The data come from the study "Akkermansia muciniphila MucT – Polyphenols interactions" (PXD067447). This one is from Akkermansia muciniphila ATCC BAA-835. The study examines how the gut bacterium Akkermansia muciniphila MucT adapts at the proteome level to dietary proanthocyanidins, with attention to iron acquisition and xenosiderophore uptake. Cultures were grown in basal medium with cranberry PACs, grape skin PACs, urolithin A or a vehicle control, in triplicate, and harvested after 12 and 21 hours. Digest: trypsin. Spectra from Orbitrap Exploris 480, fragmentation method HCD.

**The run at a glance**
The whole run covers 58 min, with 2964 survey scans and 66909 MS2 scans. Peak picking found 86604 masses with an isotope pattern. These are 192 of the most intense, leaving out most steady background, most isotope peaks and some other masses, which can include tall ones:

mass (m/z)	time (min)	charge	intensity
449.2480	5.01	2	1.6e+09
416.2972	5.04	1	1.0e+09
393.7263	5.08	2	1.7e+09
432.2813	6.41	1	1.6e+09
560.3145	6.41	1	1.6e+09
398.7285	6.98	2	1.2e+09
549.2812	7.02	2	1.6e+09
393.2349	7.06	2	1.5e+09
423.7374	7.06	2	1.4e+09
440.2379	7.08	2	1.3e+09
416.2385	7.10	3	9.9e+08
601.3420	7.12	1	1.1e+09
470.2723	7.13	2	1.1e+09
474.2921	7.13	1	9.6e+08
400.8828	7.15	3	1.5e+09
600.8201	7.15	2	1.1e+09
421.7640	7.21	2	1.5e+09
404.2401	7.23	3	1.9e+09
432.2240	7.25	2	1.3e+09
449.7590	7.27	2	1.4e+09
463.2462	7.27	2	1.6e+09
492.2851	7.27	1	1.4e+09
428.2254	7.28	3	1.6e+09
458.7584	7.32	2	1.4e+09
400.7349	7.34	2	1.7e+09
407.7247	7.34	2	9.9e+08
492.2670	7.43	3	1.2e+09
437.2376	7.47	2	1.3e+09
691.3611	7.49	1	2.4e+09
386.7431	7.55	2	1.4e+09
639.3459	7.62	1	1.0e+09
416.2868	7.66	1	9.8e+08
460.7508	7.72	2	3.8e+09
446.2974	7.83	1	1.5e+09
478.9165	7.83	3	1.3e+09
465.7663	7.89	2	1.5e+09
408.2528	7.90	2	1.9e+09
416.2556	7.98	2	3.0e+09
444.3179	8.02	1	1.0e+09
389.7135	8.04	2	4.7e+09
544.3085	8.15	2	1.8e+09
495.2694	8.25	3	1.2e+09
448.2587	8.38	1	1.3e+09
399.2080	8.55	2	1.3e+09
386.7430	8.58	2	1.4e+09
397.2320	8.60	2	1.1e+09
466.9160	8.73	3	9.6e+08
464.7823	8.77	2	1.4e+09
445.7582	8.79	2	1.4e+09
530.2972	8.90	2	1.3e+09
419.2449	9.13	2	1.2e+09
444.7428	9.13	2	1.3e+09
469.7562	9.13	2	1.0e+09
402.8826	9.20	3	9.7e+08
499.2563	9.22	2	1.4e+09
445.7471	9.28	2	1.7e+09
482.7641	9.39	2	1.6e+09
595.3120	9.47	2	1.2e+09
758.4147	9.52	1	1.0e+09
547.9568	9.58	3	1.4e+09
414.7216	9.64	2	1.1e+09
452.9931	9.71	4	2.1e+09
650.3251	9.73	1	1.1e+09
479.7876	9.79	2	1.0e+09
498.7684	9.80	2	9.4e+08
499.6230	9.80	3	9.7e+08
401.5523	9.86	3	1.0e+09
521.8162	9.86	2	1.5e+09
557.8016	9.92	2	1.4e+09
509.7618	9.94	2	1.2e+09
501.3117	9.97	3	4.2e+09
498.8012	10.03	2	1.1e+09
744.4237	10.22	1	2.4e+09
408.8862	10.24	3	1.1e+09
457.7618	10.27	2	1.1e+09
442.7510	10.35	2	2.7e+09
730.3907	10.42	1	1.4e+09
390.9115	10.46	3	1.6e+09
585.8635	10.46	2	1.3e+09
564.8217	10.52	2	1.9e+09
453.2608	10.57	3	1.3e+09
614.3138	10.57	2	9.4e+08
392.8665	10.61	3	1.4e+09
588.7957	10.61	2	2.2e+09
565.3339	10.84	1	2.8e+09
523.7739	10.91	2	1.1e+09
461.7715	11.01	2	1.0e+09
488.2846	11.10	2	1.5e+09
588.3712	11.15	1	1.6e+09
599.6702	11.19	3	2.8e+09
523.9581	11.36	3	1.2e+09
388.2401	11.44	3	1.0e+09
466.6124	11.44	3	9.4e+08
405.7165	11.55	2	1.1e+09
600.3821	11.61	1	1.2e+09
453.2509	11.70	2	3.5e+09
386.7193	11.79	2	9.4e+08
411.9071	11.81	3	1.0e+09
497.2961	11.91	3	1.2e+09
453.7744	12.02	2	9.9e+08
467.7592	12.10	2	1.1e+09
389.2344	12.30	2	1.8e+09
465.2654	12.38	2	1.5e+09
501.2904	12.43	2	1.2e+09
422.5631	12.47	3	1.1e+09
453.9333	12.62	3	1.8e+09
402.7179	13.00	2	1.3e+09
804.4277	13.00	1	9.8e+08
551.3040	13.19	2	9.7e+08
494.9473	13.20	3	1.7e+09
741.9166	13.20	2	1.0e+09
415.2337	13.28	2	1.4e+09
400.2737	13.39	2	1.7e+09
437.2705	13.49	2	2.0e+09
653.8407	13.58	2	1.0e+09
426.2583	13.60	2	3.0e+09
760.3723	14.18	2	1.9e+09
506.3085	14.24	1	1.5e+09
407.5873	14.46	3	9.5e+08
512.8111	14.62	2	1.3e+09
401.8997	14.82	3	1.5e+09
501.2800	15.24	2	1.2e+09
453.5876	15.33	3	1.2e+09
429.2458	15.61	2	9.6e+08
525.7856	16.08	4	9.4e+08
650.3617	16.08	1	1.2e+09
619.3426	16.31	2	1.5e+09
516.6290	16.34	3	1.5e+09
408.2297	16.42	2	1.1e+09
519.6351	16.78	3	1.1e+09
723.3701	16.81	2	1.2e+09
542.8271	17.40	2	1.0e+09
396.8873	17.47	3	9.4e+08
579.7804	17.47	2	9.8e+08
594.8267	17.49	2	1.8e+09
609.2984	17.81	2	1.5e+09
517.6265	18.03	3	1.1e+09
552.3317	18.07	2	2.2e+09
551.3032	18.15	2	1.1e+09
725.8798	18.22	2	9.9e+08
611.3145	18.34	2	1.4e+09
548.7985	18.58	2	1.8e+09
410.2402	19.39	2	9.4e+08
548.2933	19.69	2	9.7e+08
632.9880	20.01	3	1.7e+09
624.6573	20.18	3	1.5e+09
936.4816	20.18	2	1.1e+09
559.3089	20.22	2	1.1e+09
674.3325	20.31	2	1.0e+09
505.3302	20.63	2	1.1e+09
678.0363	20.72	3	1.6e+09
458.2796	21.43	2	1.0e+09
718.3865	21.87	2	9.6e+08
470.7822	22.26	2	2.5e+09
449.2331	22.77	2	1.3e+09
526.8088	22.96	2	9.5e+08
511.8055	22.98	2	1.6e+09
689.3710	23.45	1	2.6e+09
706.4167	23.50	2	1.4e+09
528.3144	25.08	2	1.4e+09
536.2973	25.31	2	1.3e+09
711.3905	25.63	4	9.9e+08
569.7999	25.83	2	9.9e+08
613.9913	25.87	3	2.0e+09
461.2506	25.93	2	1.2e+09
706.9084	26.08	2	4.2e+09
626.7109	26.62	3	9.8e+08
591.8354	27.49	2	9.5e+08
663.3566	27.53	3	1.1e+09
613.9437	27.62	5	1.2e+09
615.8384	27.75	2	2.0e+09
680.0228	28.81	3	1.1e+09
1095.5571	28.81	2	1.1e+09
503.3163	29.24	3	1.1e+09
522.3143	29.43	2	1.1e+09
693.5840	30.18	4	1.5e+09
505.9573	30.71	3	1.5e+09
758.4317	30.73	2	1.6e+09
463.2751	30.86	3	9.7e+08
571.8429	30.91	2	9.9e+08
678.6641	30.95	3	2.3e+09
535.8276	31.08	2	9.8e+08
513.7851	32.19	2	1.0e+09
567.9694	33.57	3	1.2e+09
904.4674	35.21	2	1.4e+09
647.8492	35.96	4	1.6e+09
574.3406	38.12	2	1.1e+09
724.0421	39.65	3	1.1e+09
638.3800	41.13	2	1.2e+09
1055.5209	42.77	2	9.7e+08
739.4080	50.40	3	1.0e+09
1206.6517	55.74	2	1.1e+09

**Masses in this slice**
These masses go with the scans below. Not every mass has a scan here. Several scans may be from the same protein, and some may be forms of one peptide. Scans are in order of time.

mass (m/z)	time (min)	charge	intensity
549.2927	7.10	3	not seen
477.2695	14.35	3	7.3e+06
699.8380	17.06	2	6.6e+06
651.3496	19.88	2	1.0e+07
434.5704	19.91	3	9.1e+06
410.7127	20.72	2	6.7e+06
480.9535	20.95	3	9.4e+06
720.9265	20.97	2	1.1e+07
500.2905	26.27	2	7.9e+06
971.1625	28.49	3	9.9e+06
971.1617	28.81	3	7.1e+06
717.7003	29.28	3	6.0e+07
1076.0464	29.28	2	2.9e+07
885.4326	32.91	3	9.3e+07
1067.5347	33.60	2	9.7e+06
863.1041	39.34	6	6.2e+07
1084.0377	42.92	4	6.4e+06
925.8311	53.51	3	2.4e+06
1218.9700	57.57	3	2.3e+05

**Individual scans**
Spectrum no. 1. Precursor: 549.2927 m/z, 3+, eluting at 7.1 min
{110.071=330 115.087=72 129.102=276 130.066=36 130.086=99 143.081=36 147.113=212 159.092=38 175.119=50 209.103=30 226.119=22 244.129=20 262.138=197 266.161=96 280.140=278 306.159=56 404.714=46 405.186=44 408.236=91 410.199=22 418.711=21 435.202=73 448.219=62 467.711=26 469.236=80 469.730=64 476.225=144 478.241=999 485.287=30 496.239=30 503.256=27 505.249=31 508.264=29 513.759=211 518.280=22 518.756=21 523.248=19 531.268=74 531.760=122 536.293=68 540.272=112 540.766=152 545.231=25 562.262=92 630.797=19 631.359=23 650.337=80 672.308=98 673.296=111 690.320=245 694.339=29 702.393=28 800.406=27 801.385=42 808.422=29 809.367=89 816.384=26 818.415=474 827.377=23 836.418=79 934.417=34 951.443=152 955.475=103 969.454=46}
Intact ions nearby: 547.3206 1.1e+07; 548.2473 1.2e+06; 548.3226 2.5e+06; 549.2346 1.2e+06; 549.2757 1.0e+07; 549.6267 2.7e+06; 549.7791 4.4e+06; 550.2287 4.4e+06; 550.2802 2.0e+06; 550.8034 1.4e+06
Peak annotations: y1 = 175.119, y5 = 503.256, y6 = 631.359, y7 = 702.393, b5++ = 280.140, b7 = 816.384, b9++ = 508.264
Top hit: SVRESQEKAKADAAR 0.90

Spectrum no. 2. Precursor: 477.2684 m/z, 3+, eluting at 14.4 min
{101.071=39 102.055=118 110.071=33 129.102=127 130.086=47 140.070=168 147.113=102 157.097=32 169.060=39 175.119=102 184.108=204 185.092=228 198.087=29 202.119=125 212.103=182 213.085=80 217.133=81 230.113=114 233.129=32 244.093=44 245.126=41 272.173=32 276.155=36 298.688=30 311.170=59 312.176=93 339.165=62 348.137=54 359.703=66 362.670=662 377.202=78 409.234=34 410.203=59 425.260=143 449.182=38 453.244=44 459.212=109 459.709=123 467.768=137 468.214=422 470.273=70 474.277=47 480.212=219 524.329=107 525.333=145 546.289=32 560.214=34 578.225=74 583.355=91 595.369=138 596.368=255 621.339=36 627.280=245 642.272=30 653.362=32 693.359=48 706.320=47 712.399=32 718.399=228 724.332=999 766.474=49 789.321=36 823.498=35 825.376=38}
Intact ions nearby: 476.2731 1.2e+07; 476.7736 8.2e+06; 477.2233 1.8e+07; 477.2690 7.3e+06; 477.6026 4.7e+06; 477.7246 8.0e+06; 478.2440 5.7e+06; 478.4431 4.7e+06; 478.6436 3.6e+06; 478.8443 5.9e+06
Peak annotations: y1 = 175.119, y4 = 474.277, y5 = 621.339, y6 = 718.399, y6++ = 359.703, b5 = 470.273, b6 = 583.355, b7 = 712.399, b5-NH3 = 453.244, imm. E = 102.055
Top hit: KAGVNIEPFNGKR 0.90
Probably co-isolated: QTPFCTEK (2+, m/z 477.22): y1 = 147.113, b2 = 230.113, y2 = 276.155, y3 = 377.202, y4 = 480.212, y5 = 627.280, y6 = 724.332, y7 = 825.376

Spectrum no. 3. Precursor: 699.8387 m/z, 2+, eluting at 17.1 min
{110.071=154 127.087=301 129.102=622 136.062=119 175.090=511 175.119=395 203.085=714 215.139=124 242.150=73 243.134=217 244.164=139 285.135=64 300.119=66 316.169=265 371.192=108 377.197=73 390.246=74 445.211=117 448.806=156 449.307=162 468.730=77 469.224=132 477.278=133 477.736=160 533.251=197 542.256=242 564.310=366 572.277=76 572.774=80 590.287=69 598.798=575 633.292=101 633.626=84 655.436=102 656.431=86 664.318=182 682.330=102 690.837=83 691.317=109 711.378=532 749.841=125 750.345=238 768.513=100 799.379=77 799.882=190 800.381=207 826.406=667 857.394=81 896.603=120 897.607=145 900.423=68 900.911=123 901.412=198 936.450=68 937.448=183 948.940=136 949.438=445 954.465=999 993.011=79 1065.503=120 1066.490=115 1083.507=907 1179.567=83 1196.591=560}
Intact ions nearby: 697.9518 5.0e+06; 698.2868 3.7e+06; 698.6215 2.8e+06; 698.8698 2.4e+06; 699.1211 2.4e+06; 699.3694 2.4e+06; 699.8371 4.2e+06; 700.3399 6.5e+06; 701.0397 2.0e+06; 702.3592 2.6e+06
Peak annotations: y1 = 175.119, y3 = 390.246, y4 = 477.278, y5 = 564.310, y6 = 711.378, y7 = 826.406, y8 = 954.465, y8++ = 477.736, y9 = 1083.507, y9++ = 542.256, y10 = 1196.591, y10++ = 598.798, y11++ = 664.318, b2 = 203.085, b3 = 316.169, b4 = 445.211, y8-H2O = 936.450, y8-H2O++ = 468.730, y8-NH3++ = 469.224, y9-H2O = 1065.503, y9-NH3 = 1066.490, y9-H2O++ = 533.251, y10-NH3 = 1179.567, y10-NH3++ = 590.287, a2 = 175.090, precursor-H2O++ = 690.837, int LE-CO = 215.139, int LE = 243.134, int LEQ = 371.192
Top hit: AMLEQDFSSSKR 0.99

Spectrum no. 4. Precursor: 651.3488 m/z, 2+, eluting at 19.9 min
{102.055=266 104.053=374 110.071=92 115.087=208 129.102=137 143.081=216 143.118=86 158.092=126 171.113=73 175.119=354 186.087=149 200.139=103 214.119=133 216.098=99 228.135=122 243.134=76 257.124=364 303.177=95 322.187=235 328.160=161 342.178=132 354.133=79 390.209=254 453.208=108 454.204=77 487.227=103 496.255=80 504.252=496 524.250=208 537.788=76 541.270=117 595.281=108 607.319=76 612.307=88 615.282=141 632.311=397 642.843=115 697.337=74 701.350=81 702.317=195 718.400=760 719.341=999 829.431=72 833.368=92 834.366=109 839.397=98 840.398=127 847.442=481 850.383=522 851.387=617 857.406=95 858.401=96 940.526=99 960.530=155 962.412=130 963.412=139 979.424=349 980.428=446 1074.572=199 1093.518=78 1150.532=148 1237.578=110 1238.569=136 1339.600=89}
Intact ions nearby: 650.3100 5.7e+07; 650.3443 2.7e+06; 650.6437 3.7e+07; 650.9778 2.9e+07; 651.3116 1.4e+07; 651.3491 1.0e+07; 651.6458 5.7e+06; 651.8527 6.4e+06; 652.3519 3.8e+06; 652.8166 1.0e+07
Against scan 2, this peptide measures about 128.10 Da lighter. Shared peaks include scan 2's y1 and y6. Shifted by that mass: that scan's b5 to 342.178 (b4 here).
Peak annotations: y1 = 175.119, y6 = 718.400, y7 = 847.442, y8 = 960.530, y9 = 1074.572, y9++ = 537.788, b3 = 228.135, b4 = 342.178, y1-NH3 = 158.092, y7-H2O = 829.431, y11-NH3++ = 607.319, a3 = 200.139, precursor-NH3++ = 642.843, imm. E = 102.055
Top hit: AGVNIEPFNGKR 0.90
Probably co-isolated: AANAGGVATSGLEMSQNSQR (3+, m/z 650.31): b2 = 143.081, b3 = 257.124, y2 = 303.177, b4 = 328.160, y3 = 390.209, y4 = 504.252, b7 = 541.270, b8 = 612.307, y5 = 632.311, y6 = 719.341, y7 = 850.383, b11 = 857.406, y8 = 979.424

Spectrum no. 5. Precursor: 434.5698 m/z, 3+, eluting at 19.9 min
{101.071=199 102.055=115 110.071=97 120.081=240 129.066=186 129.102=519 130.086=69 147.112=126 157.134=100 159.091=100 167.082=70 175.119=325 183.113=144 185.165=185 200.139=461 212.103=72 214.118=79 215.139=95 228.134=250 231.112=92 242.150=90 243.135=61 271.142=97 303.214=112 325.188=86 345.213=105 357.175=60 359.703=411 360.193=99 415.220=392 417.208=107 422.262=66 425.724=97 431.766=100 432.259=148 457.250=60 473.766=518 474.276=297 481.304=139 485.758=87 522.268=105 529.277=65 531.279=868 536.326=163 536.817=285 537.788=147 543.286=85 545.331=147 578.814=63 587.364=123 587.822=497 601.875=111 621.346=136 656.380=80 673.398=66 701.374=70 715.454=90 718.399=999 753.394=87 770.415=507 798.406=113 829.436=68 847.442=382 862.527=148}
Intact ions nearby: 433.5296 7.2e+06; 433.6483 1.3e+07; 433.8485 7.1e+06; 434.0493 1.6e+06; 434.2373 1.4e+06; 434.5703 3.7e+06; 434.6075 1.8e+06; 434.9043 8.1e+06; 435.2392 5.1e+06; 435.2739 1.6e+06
Same neutral mass as scan 4, at another charge and at about the same time. Shared peaks include that scan's b3, y1, y6, y7 and y9++.
Peak annotations: y1 = 175.119, y2 = 303.214, y4 = 474.276, y5 = 621.346, y6 = 718.399, y6++ = 359.703, y7 = 847.442, y9++ = 537.788, b2 = 129.066, b3 = 228.134, y4-NH3 = 457.250, y6-NH3 = 701.374, y7-H2O = 829.436, y7-H2O++ = 415.220, y9-NH3++ = 529.277, y10-NH3++ = 578.814, a2 = 101.071, a3 = 200.139, int VN = 214.118, int IE-CO = 215.139, int IE = 243.135, int GVN = 271.142, int NIE = 357.175, imm. E = 102.055, imm. F = 120.081
Top hit: AGVNIEPFNGKR 0.99

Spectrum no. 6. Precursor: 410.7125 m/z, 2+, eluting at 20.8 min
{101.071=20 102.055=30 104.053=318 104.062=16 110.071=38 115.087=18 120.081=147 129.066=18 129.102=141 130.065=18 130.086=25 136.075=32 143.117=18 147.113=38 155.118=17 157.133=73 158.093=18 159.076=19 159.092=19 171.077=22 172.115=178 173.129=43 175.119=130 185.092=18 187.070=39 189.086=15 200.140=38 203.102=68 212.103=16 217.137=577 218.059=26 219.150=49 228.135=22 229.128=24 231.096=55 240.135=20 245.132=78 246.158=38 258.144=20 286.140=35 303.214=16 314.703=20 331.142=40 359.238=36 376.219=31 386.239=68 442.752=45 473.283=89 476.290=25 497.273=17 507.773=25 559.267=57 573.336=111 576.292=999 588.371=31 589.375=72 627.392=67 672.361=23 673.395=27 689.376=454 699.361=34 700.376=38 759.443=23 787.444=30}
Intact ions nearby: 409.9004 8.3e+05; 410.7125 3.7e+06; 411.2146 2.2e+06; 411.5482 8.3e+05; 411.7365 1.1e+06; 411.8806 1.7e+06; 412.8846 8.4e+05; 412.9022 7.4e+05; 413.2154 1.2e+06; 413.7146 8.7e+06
Peak annotations: y1 = 175.119, y2 = 246.158, y3 = 359.238, y4 = 473.283, y5 = 576.292, y6 = 689.376, b2 = 245.132, y1-NH3 = 158.093, y2-NH3 = 229.128, y5-NH3 = 559.267, a2 = 217.137, int NL-CO = 200.140, int CN = 218.059, int NL = 228.135, int LCN = 331.142, imm. M = 104.053
Top hit: MLCNLAR 0.99

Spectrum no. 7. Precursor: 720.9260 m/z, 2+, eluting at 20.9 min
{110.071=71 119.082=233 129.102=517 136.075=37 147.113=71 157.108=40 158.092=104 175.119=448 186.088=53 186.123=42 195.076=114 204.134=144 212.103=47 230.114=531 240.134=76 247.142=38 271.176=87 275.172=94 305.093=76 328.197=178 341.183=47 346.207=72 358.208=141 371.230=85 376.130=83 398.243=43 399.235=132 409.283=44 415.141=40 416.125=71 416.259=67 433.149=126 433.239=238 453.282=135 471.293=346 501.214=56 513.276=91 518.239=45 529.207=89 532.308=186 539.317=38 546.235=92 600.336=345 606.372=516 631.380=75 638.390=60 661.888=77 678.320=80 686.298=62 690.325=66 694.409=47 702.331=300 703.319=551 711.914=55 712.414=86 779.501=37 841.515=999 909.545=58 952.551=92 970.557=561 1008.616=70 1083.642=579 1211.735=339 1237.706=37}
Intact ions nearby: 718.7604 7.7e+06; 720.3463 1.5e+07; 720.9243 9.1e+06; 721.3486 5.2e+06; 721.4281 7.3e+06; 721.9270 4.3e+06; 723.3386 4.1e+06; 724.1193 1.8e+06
Peak annotations: y1 = 147.113, y2 = 204.134, y3 = 275.172, y4 = 346.207, y5 = 433.239, y6 = 532.308, y7 = 631.380, y9 = 841.515, y10 = 970.557, y11 = 1083.642, y12 = 1211.735, y12++ = 606.372, b2 = 230.114, b3 = 358.208, b4 = 471.293, b5 = 600.336, b8 = 909.545, b9 = 1008.616, b12 = 1237.706, y1-H2O = 129.102, y2-H2O = 186.123, y4-H2O = 328.197, y10-H2O = 952.551, y13-NH3++ = 661.888, b2-H2O = 212.103, b3-NH3 = 341.183, b4-H2O = 453.282, b10-H2O++ = 539.317, precursor-H2O++ = 711.914, precursor-NH3++ = 712.414, int KLE = 371.230, int PLVV = 409.283
Top hit: TQKLEPLVVSAAGK 0.99

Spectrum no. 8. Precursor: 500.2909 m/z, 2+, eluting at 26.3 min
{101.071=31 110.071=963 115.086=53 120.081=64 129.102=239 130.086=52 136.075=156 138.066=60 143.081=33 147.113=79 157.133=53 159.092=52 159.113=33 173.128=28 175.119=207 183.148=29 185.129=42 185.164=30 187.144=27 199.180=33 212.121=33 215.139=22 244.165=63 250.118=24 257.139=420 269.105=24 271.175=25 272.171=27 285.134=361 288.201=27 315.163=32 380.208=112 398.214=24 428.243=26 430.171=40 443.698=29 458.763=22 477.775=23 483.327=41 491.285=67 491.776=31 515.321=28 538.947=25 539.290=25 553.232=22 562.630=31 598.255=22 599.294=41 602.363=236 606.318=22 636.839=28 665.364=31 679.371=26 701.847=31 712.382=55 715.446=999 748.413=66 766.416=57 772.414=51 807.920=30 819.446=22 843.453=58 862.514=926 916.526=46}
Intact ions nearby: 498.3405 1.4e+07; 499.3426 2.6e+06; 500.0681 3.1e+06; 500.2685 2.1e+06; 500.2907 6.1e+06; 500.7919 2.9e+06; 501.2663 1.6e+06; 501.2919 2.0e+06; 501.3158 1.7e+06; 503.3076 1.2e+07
Peak annotations: y1 = 175.119, y2 = 288.201, y5 = 602.363, y6 = 715.446, y7 = 862.514, b2 = 285.134, b3 = 398.214, b5 = 599.294, b6 = 712.382, y2-NH3 = 271.175, b3-H2O = 380.208, a2 = 257.139, precursor-H2O++ = 491.285, precursor-NH3++ = 491.776, imm. H = 110.071, imm. F = 120.081
Top hit: HFLSNILR 0.99

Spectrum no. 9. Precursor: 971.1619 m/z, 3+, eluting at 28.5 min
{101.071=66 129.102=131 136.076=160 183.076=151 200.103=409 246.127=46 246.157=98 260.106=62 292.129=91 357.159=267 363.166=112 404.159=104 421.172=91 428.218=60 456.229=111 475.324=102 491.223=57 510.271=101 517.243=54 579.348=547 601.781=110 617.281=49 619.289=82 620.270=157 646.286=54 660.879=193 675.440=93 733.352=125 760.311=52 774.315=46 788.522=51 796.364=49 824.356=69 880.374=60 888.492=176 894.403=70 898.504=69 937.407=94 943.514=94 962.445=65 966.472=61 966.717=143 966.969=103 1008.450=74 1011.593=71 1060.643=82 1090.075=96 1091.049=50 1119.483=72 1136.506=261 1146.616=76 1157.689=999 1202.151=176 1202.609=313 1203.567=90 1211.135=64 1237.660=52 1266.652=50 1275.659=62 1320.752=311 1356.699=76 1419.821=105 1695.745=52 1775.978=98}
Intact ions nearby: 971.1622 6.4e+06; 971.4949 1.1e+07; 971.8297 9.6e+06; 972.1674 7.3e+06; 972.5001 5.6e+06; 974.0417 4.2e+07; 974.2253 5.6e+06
Peak annotations: y4 = 475.324, y6 = 675.440, y7 = 788.522, y10 = 1060.643, y11 = 1157.689, y11++ = 579.348, y12 = 1320.752, y12++ = 660.879, y13 = 1419.821, y16 = 1775.978, y16++ = 888.492, y19++ = 1090.075, y20++ = 1146.616, y21++ = 1211.135, y23++ = 1356.699, b2 = 200.103, b3 = 363.166, b4 = 491.223, b5 = 620.270, b6 = 733.352, b8 = 1008.450, b9 = 1136.506, y1-H2O = 129.102, y17-H2O++ = 943.514, y21-NH3++ = 1202.609, y22-NH3++ = 1266.652, b2-NH3 = 183.076, b9-NH3 = 1119.483, int MQ = 260.106, int QY = 292.129, int QPM = 357.159, int M(ox)QQ = 404.159, int YQE = 421.172, int PMQV = 456.229, int IM(ox)QQ = 517.243, int PMQVY = 619.289, imm. Q = 101.071, imm. Y = 136.076
Top hit: AQYQEIM(ox)QQPMQVYPGSQLTVSKIK 0.99

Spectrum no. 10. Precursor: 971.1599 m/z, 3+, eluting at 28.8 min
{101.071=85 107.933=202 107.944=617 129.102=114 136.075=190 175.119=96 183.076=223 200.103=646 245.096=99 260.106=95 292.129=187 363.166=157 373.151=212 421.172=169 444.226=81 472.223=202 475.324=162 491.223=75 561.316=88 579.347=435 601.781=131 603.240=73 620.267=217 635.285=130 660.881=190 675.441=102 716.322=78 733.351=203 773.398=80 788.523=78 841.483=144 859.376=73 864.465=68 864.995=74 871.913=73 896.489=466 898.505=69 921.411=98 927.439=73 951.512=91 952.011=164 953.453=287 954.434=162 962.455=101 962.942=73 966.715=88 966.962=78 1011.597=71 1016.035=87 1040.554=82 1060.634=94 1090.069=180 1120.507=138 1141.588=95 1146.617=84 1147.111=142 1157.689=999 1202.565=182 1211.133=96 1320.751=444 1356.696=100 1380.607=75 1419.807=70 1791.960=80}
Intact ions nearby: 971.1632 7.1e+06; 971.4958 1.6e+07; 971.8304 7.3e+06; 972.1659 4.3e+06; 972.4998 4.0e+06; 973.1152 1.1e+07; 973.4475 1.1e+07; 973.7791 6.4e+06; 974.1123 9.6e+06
The same precursor as scan 9 and at about the same time. A modification may sit on another residue here, which would move the fragments between the two sites. Shared peaks include that scan's y11++, y12, y12++, y13, y19++, y20++, y21++ and y23++.
Peak annotations: y4 = 475.324, y6 = 675.441, y7 = 788.523, y10 = 1060.634, y11 = 1157.689, y11++ = 579.347, y12 = 1320.751, y12++ = 660.881, y13 = 1419.807, y16 = 1791.960, y16++ = 896.489, y19++ = 1090.069, y20++ = 1146.617, y21++ = 1211.133, y23++ = 1356.696, b2 = 200.103, b3 = 363.166, b4 = 491.223, b5 = 620.267, b6 = 733.351, b9 = 1120.507, y1-H2O = 129.102, y17-H2O++ = 951.512, y17-NH3++ = 952.011, y18-NH3++ = 1016.035, b2-NH3 = 183.076, b5-NH3 = 603.240, b6-NH3 = 716.322, int PM(ox) = 245.096, int MQ = 260.106, int QY = 292.129, int QPM(ox) = 373.151, int YQE = 421.172, int PM(ox)QV = 472.223, int PM(ox)QVY = 635.285, imm. Q = 101.071, imm. Y = 136.075, y20++ iso1 = 1147.111
Top hit: AQYQEIMQQPM(ox)QVYPGSQLTVSKIK 0.99

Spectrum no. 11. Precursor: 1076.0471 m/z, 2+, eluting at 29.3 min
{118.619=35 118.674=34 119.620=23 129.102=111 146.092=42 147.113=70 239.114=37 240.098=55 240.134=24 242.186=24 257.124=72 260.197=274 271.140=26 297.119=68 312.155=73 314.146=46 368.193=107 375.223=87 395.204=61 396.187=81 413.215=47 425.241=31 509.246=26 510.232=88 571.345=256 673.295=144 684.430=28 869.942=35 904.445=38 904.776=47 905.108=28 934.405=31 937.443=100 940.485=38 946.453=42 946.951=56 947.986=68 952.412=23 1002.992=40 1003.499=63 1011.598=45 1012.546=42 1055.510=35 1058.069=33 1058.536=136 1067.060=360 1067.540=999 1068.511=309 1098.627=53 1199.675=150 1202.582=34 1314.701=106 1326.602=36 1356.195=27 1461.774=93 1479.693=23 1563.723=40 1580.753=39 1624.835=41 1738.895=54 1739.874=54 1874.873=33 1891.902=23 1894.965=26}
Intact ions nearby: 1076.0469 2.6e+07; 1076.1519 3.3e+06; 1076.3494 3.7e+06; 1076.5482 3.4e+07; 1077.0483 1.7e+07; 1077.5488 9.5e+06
Peak annotations: y1 = 147.113, y2 = 260.197, y3 = 375.223, y5 = 571.345, y6 = 684.430, y9 = 1011.598, y10 = 1098.627, y11 = 1199.675, y12 = 1314.701, y13 = 1461.774, y14 = 1624.835, y15++ = 869.942, y17 = 1894.965, y17++ = 947.986, b2 = 257.124, b3 = 314.146, b4 = 413.215, b8 = 952.412, b14 = 1580.753, b17 = 1891.902, b17++ = 946.453, b18++ = 1002.992, y1-H2O = 129.102, y2-H2O = 242.186, y18-NH3++ = 1003.499, b2-H2O = 239.114, b2-NH3 = 240.098, b3-NH3 = 297.119, b4-H2O = 395.204, b4-NH3 = 396.187, b5-H2O = 509.246, b5-NH3 = 510.232, b6-NH3 = 673.295, b8-H2O = 934.405, b14-NH3 = 1563.723, b17-NH3 = 1874.873, b17-H2O++ = 937.443, precursor-NH3++ = 1067.540, int GVN = 271.140, int PVD = 312.155, int IPVD = 425.241, b17++ iso1 = 946.951
Top hit: QQGVNYFDTSGNRIPVDLK 0.99

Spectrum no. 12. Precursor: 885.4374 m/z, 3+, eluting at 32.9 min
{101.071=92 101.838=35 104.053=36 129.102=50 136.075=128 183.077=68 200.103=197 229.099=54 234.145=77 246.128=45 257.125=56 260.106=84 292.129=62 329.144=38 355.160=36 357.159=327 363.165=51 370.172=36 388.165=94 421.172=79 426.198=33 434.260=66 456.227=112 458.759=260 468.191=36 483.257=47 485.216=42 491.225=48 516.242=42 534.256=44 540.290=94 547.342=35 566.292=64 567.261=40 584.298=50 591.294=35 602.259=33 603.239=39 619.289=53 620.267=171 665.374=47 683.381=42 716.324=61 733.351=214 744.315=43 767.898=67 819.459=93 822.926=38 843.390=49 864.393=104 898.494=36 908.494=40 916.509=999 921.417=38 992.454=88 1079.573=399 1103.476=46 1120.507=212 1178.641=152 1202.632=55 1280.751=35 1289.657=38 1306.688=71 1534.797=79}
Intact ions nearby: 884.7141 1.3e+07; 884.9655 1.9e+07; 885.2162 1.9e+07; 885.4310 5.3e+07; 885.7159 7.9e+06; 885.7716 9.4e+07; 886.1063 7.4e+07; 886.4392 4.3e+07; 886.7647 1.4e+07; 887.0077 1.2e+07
Against scan 10, the neutral mass is about 257.17 Da lighter. The peaks in common include that scan's b2, b3, b4, b5, b6 and b9. Moved by the same mass, divided by the ion's charge: that scan's y16 to 1534.797 (y14 here), y16++ to 767.898 (y14++ here).
Peak annotations: y2 = 234.145, y4 = 434.260, y5 = 547.342, y8 = 819.459, y9 = 916.509, y9++ = 458.759, y10 = 1079.573, y10++ = 540.290, y11 = 1178.641, y12 = 1306.688, y14 = 1534.797, y14++ = 767.898, b2 = 200.103, b3 = 363.165, b4 = 491.225, b5 = 620.267, b6 = 733.351, b7 = 864.393, b8 = 992.454, b9 = 1120.507, y1-H2O = 129.102, y9-H2O = 898.494, y15-H2O++ = 822.926, b2-NH3 = 183.077, b5-H2O = 602.259, b5-NH3 = 603.239, b6-NH3 = 716.324, b9-NH3 = 1103.476, int PM = 229.099, int QQ = 257.125, int MQ = 260.106, int QY = 292.129, int QPM = 357.159, int PGSQ = 370.172, int MQQ = 388.165, int YQE = 421.172, int PMQV = 456.227, int PGSQL = 483.257, int MQQP = 485.216, int YQEI = 534.256, int PMQVY = 619.289, imm. Q = 101.071, imm. M = 104.053, imm. Y = 136.075
Top hit: AQYQEIMQQPMQVYPGSQLTVSK 0.99

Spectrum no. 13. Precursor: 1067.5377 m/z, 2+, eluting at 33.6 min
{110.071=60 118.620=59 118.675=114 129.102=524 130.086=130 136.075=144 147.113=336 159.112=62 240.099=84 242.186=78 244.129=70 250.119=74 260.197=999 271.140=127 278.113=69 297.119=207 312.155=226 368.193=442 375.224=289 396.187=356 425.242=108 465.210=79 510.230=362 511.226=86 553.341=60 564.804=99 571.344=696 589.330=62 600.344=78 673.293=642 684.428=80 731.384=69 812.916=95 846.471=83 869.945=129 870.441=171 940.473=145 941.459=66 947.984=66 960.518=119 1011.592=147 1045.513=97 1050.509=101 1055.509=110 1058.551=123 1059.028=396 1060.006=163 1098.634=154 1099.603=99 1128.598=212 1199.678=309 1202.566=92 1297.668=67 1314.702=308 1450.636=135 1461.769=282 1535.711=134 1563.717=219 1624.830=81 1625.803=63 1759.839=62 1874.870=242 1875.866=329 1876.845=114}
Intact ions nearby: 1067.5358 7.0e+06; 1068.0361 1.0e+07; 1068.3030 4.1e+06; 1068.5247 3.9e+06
Compared with scan 11, this peptide measures about 17.02 Da lighter. Shared peaks include that scan's y9, y10, y11, y12, y13, y14, y15++ and y17++. Shifted by that mass: scan 11's b2 to 240.099, b3 to 297.119, b4 to 396.187, b14 to 1563.717, b17 to 1874.870.
Peak annotations: y1 = 147.113, y2 = 260.197, y3 = 375.224, y5 = 571.344, y6 = 684.428, y9 = 1011.592, y10 = 1098.634, y11 = 1199.678, y11++ = 600.344, y12 = 1314.702, y13 = 1461.769, y13++ = 731.384, y14 = 1624.830, y14++ = 812.916, y15++ = 869.945, y17++ = 947.984, b2 = 240.099, b3 = 297.119, b4 = 396.187, b5 = 510.230, b6 = 673.293, b13 = 1450.636, b14 = 1563.717, b16 = 1759.839, b17 = 1874.870, y1-H2O = 129.102, y1-NH3 = 130.086, y2-H2O = 242.186, y12-NH3 = 1297.668, a4 = 368.193, precursor-NH3++ = 1059.028, int NY-CO = 250.119, int GVN = 271.140, int NY = 278.113, int PVD = 312.155, int IPVD = 425.242, imm. Y = 136.075, y15++ iso1 = 870.441, b17 iso1 = 1875.866
Top hit: (pyro)-QQGVNYFDTSGNRIPVDLK 0.99

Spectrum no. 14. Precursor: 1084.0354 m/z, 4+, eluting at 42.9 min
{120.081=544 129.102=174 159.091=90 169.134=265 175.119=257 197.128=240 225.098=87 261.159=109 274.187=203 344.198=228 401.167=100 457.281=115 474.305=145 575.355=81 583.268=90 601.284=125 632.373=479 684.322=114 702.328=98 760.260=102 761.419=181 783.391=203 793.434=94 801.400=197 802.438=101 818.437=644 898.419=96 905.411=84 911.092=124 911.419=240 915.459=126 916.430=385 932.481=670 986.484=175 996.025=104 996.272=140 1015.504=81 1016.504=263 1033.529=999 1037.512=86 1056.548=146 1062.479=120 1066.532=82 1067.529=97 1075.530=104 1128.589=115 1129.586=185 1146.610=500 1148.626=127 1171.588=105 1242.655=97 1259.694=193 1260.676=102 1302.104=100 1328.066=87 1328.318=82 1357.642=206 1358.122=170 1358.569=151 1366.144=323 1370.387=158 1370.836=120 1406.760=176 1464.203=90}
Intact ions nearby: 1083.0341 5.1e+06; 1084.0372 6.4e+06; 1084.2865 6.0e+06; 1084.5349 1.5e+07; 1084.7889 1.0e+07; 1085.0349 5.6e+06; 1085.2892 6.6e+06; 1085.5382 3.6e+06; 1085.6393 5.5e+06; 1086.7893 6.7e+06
Peak annotations: y1 = 175.119, y2 = 274.187, y4 = 474.305, y5 = 575.355, y6 = 632.373, y7 = 761.419, y8 = 818.437, y9 = 932.481, y10 = 1033.529, y11 = 1146.610, y12 = 1259.694, y13 = 1406.760, y20++ = 1066.532, b4 = 401.167, b6 = 601.284, b7 = 702.328, b8 = 801.400, b9 = 916.430, b18++ = 986.484, y4-NH3 = 457.281, y9-NH3 = 915.459, y10-H2O = 1015.504, y10-NH3 = 1016.504, y11-H2O = 1128.589, y11-NH3 = 1129.586, y12-NH3 = 1242.655, y15-NH3++ = 793.434, b6-H2O = 583.268, b7-H2O = 684.322, b8-H2O = 783.391, b9-H2O = 898.419, int PV-CO = 169.134, int PV = 197.128, int FL = 261.159, int PVF = 344.198, imm. F = 120.081
Top hit: LGDDSLTVDPNLKDFQNVTEDNGNEPVFLLTNGEGTTVVR 0.99

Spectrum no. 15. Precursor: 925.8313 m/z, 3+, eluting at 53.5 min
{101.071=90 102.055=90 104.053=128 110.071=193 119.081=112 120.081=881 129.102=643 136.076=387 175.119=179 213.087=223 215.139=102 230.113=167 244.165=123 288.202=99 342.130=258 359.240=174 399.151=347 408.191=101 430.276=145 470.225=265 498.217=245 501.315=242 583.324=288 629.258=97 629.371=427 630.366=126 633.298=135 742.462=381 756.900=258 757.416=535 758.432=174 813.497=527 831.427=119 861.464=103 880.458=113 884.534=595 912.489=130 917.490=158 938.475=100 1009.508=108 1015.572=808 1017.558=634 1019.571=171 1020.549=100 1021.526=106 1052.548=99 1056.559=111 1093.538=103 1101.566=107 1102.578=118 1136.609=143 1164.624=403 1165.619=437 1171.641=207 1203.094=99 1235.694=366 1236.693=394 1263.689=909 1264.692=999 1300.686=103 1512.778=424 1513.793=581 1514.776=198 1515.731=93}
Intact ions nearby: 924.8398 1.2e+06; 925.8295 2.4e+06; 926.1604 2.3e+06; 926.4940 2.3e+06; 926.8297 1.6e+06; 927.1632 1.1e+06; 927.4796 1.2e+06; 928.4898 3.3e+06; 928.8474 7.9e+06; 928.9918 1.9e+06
Peak annotations: y1 = 175.119, y2 = 288.202, y3 = 359.240, y4 = 430.276, y5 = 501.315, y6 = 629.371, y7 = 742.462, y8 = 813.497, y9 = 884.534, y10 = 1015.572, y12 = 1171.641, y13 = 1300.686, y15 = 1512.778, y15++ = 756.900, b8 = 1017.558, b9 = 1164.624, b10 = 1263.689, b14++ = 831.427, a10 = 1235.694, int PD = 213.087, int PDE = 342.130, int PDEG = 399.151, int PYF = 408.191, int PDEGV = 498.217, int PDEGVM = 629.258, imm. Q = 101.071, imm. E = 102.055, imm. M = 104.053, imm. F = 120.081, imm. Y = 136.076, b9 iso1 = 1165.619, a10 iso1 = 1236.693, b10 iso1 = 1264.692, y15 iso1 = 1513.793
Top hit: RLWISTPYFVPDEGVMAALQAAALR 0.99

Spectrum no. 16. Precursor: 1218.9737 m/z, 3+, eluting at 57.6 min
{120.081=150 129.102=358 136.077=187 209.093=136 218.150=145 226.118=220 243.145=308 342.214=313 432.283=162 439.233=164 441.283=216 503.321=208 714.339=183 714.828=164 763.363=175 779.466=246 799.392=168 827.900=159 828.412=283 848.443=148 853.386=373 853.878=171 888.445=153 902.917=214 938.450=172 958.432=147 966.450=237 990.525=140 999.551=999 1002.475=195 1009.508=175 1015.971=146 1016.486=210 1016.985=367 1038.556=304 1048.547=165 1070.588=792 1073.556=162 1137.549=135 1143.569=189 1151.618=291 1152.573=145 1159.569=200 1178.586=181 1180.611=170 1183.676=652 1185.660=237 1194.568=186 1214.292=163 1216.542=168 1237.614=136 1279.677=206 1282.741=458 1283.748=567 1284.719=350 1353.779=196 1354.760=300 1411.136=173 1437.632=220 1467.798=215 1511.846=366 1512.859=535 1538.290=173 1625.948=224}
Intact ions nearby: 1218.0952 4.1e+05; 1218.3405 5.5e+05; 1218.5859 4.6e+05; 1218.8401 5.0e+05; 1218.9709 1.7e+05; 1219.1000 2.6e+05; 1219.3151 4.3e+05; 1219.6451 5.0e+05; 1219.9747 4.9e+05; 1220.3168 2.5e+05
Peak annotations: y2 = 218.150, y4 = 432.283, y5 = 503.321, y7 = 779.466, y9 = 999.551, y10 = 1070.588, y11 = 1183.676, y12 = 1282.741, y13 = 1353.779, y15 = 1511.846, y26++ = 1279.677, b8 = 966.450, b19++ = 1015.971, y1-H2O = 129.102, b10-H2O = 1216.542, int PNVAG = 439.233, imm. Y = 136.077, y12 iso1 = 1283.748, y15 iso1 = 1512.859
Top hit: YDPSNYLLMHAMGPNVAGVIGTAVIAGYYIATLAK 0.90

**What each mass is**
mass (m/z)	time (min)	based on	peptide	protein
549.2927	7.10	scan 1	SVRESQEKAKADAAR	Sodium ion-translocating decarboxylase, beta subunit (B2UM99)
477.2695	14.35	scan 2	KAGVNIEPFNGKR	Cardiolipin synthase (B2UP72)
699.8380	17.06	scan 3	AMLEQDFSSSKR	Cardiolipin synthase (B2UP72)
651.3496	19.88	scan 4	AGVNIEPFNGKR	Cardiolipin synthase (B2UP72)
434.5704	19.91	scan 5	AGVNIEPFNGKR	Cardiolipin synthase (B2UP72)
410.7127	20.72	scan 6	MLCNLAR	Cardiolipin synthase (B2UP72)
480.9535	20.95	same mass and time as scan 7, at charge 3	TQKLEPLVVSAAGK	Sodium ion-translocating decarboxylase, beta subunit (B2UM99)
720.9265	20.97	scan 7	TQKLEPLVVSAAGK	Sodium ion-translocating decarboxylase, beta subunit (B2UM99)
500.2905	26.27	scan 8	HFLSNILR	Cardiolipin synthase (B2UP72)
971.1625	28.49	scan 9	AQYQEIM(ox)QQPMQVYPGSQLTVSKIK	Sodium ion-translocating decarboxylase, beta subunit (B2UM99)
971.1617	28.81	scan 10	AQYQEIMQQPM(ox)QVYPGSQLTVSKIK	Sodium ion-translocating decarboxylase, beta subunit (B2UM99)
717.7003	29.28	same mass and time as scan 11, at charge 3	QQGVNYFDTSGNRIPVDLK	Sodium ion-translocating decarboxylase, beta subunit (B2UM99)
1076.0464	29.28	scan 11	QQGVNYFDTSGNRIPVDLK	Sodium ion-translocating decarboxylase, beta subunit (B2UM99)
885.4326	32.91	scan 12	AQYQEIMQQPMQVYPGSQLTVSK	Sodium ion-translocating decarboxylase, beta subunit (B2UM99)
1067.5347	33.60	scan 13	(pyro)-QQGVNYFDTSGNRIPVDLK	Sodium ion-translocating decarboxylase, beta subunit (B2UM99)
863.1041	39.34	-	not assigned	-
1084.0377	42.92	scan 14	LGDDSLTVDPNLKDFQNVTEDNGNEPVFLLTNGEGTTVVR	Sodium ion-translocating decarboxylase, beta subunit (B2UM99)
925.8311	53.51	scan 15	RLWISTPYFVPDEGVMAALQAAALR	Cardiolipin synthase (B2UP72)
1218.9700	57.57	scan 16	YDPSNYLLMHAMGPNVAGVIGTAVIAGYYIATLAK	Sodium ion-translocating decarboxylase, beta subunit (B2UM99)

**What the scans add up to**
- Scans 1, 7, 9, 10, 11, 12, 13, 14 and 16: 7 peptides of Sodium ion-translocating decarboxylase, beta subunit (Amuc_0204, B2UM99). These scans cover residues 118-230 and 520-554 of its 554 residues.
- Scans 2, 3, 4, 5, 6, 8 and 15: 6 peptides of Cardiolipin synthase (Amuc_2033, B2UP72). These scans cover residues 198-218, 334-358, 446-457 and 472-478 of its 484 residues.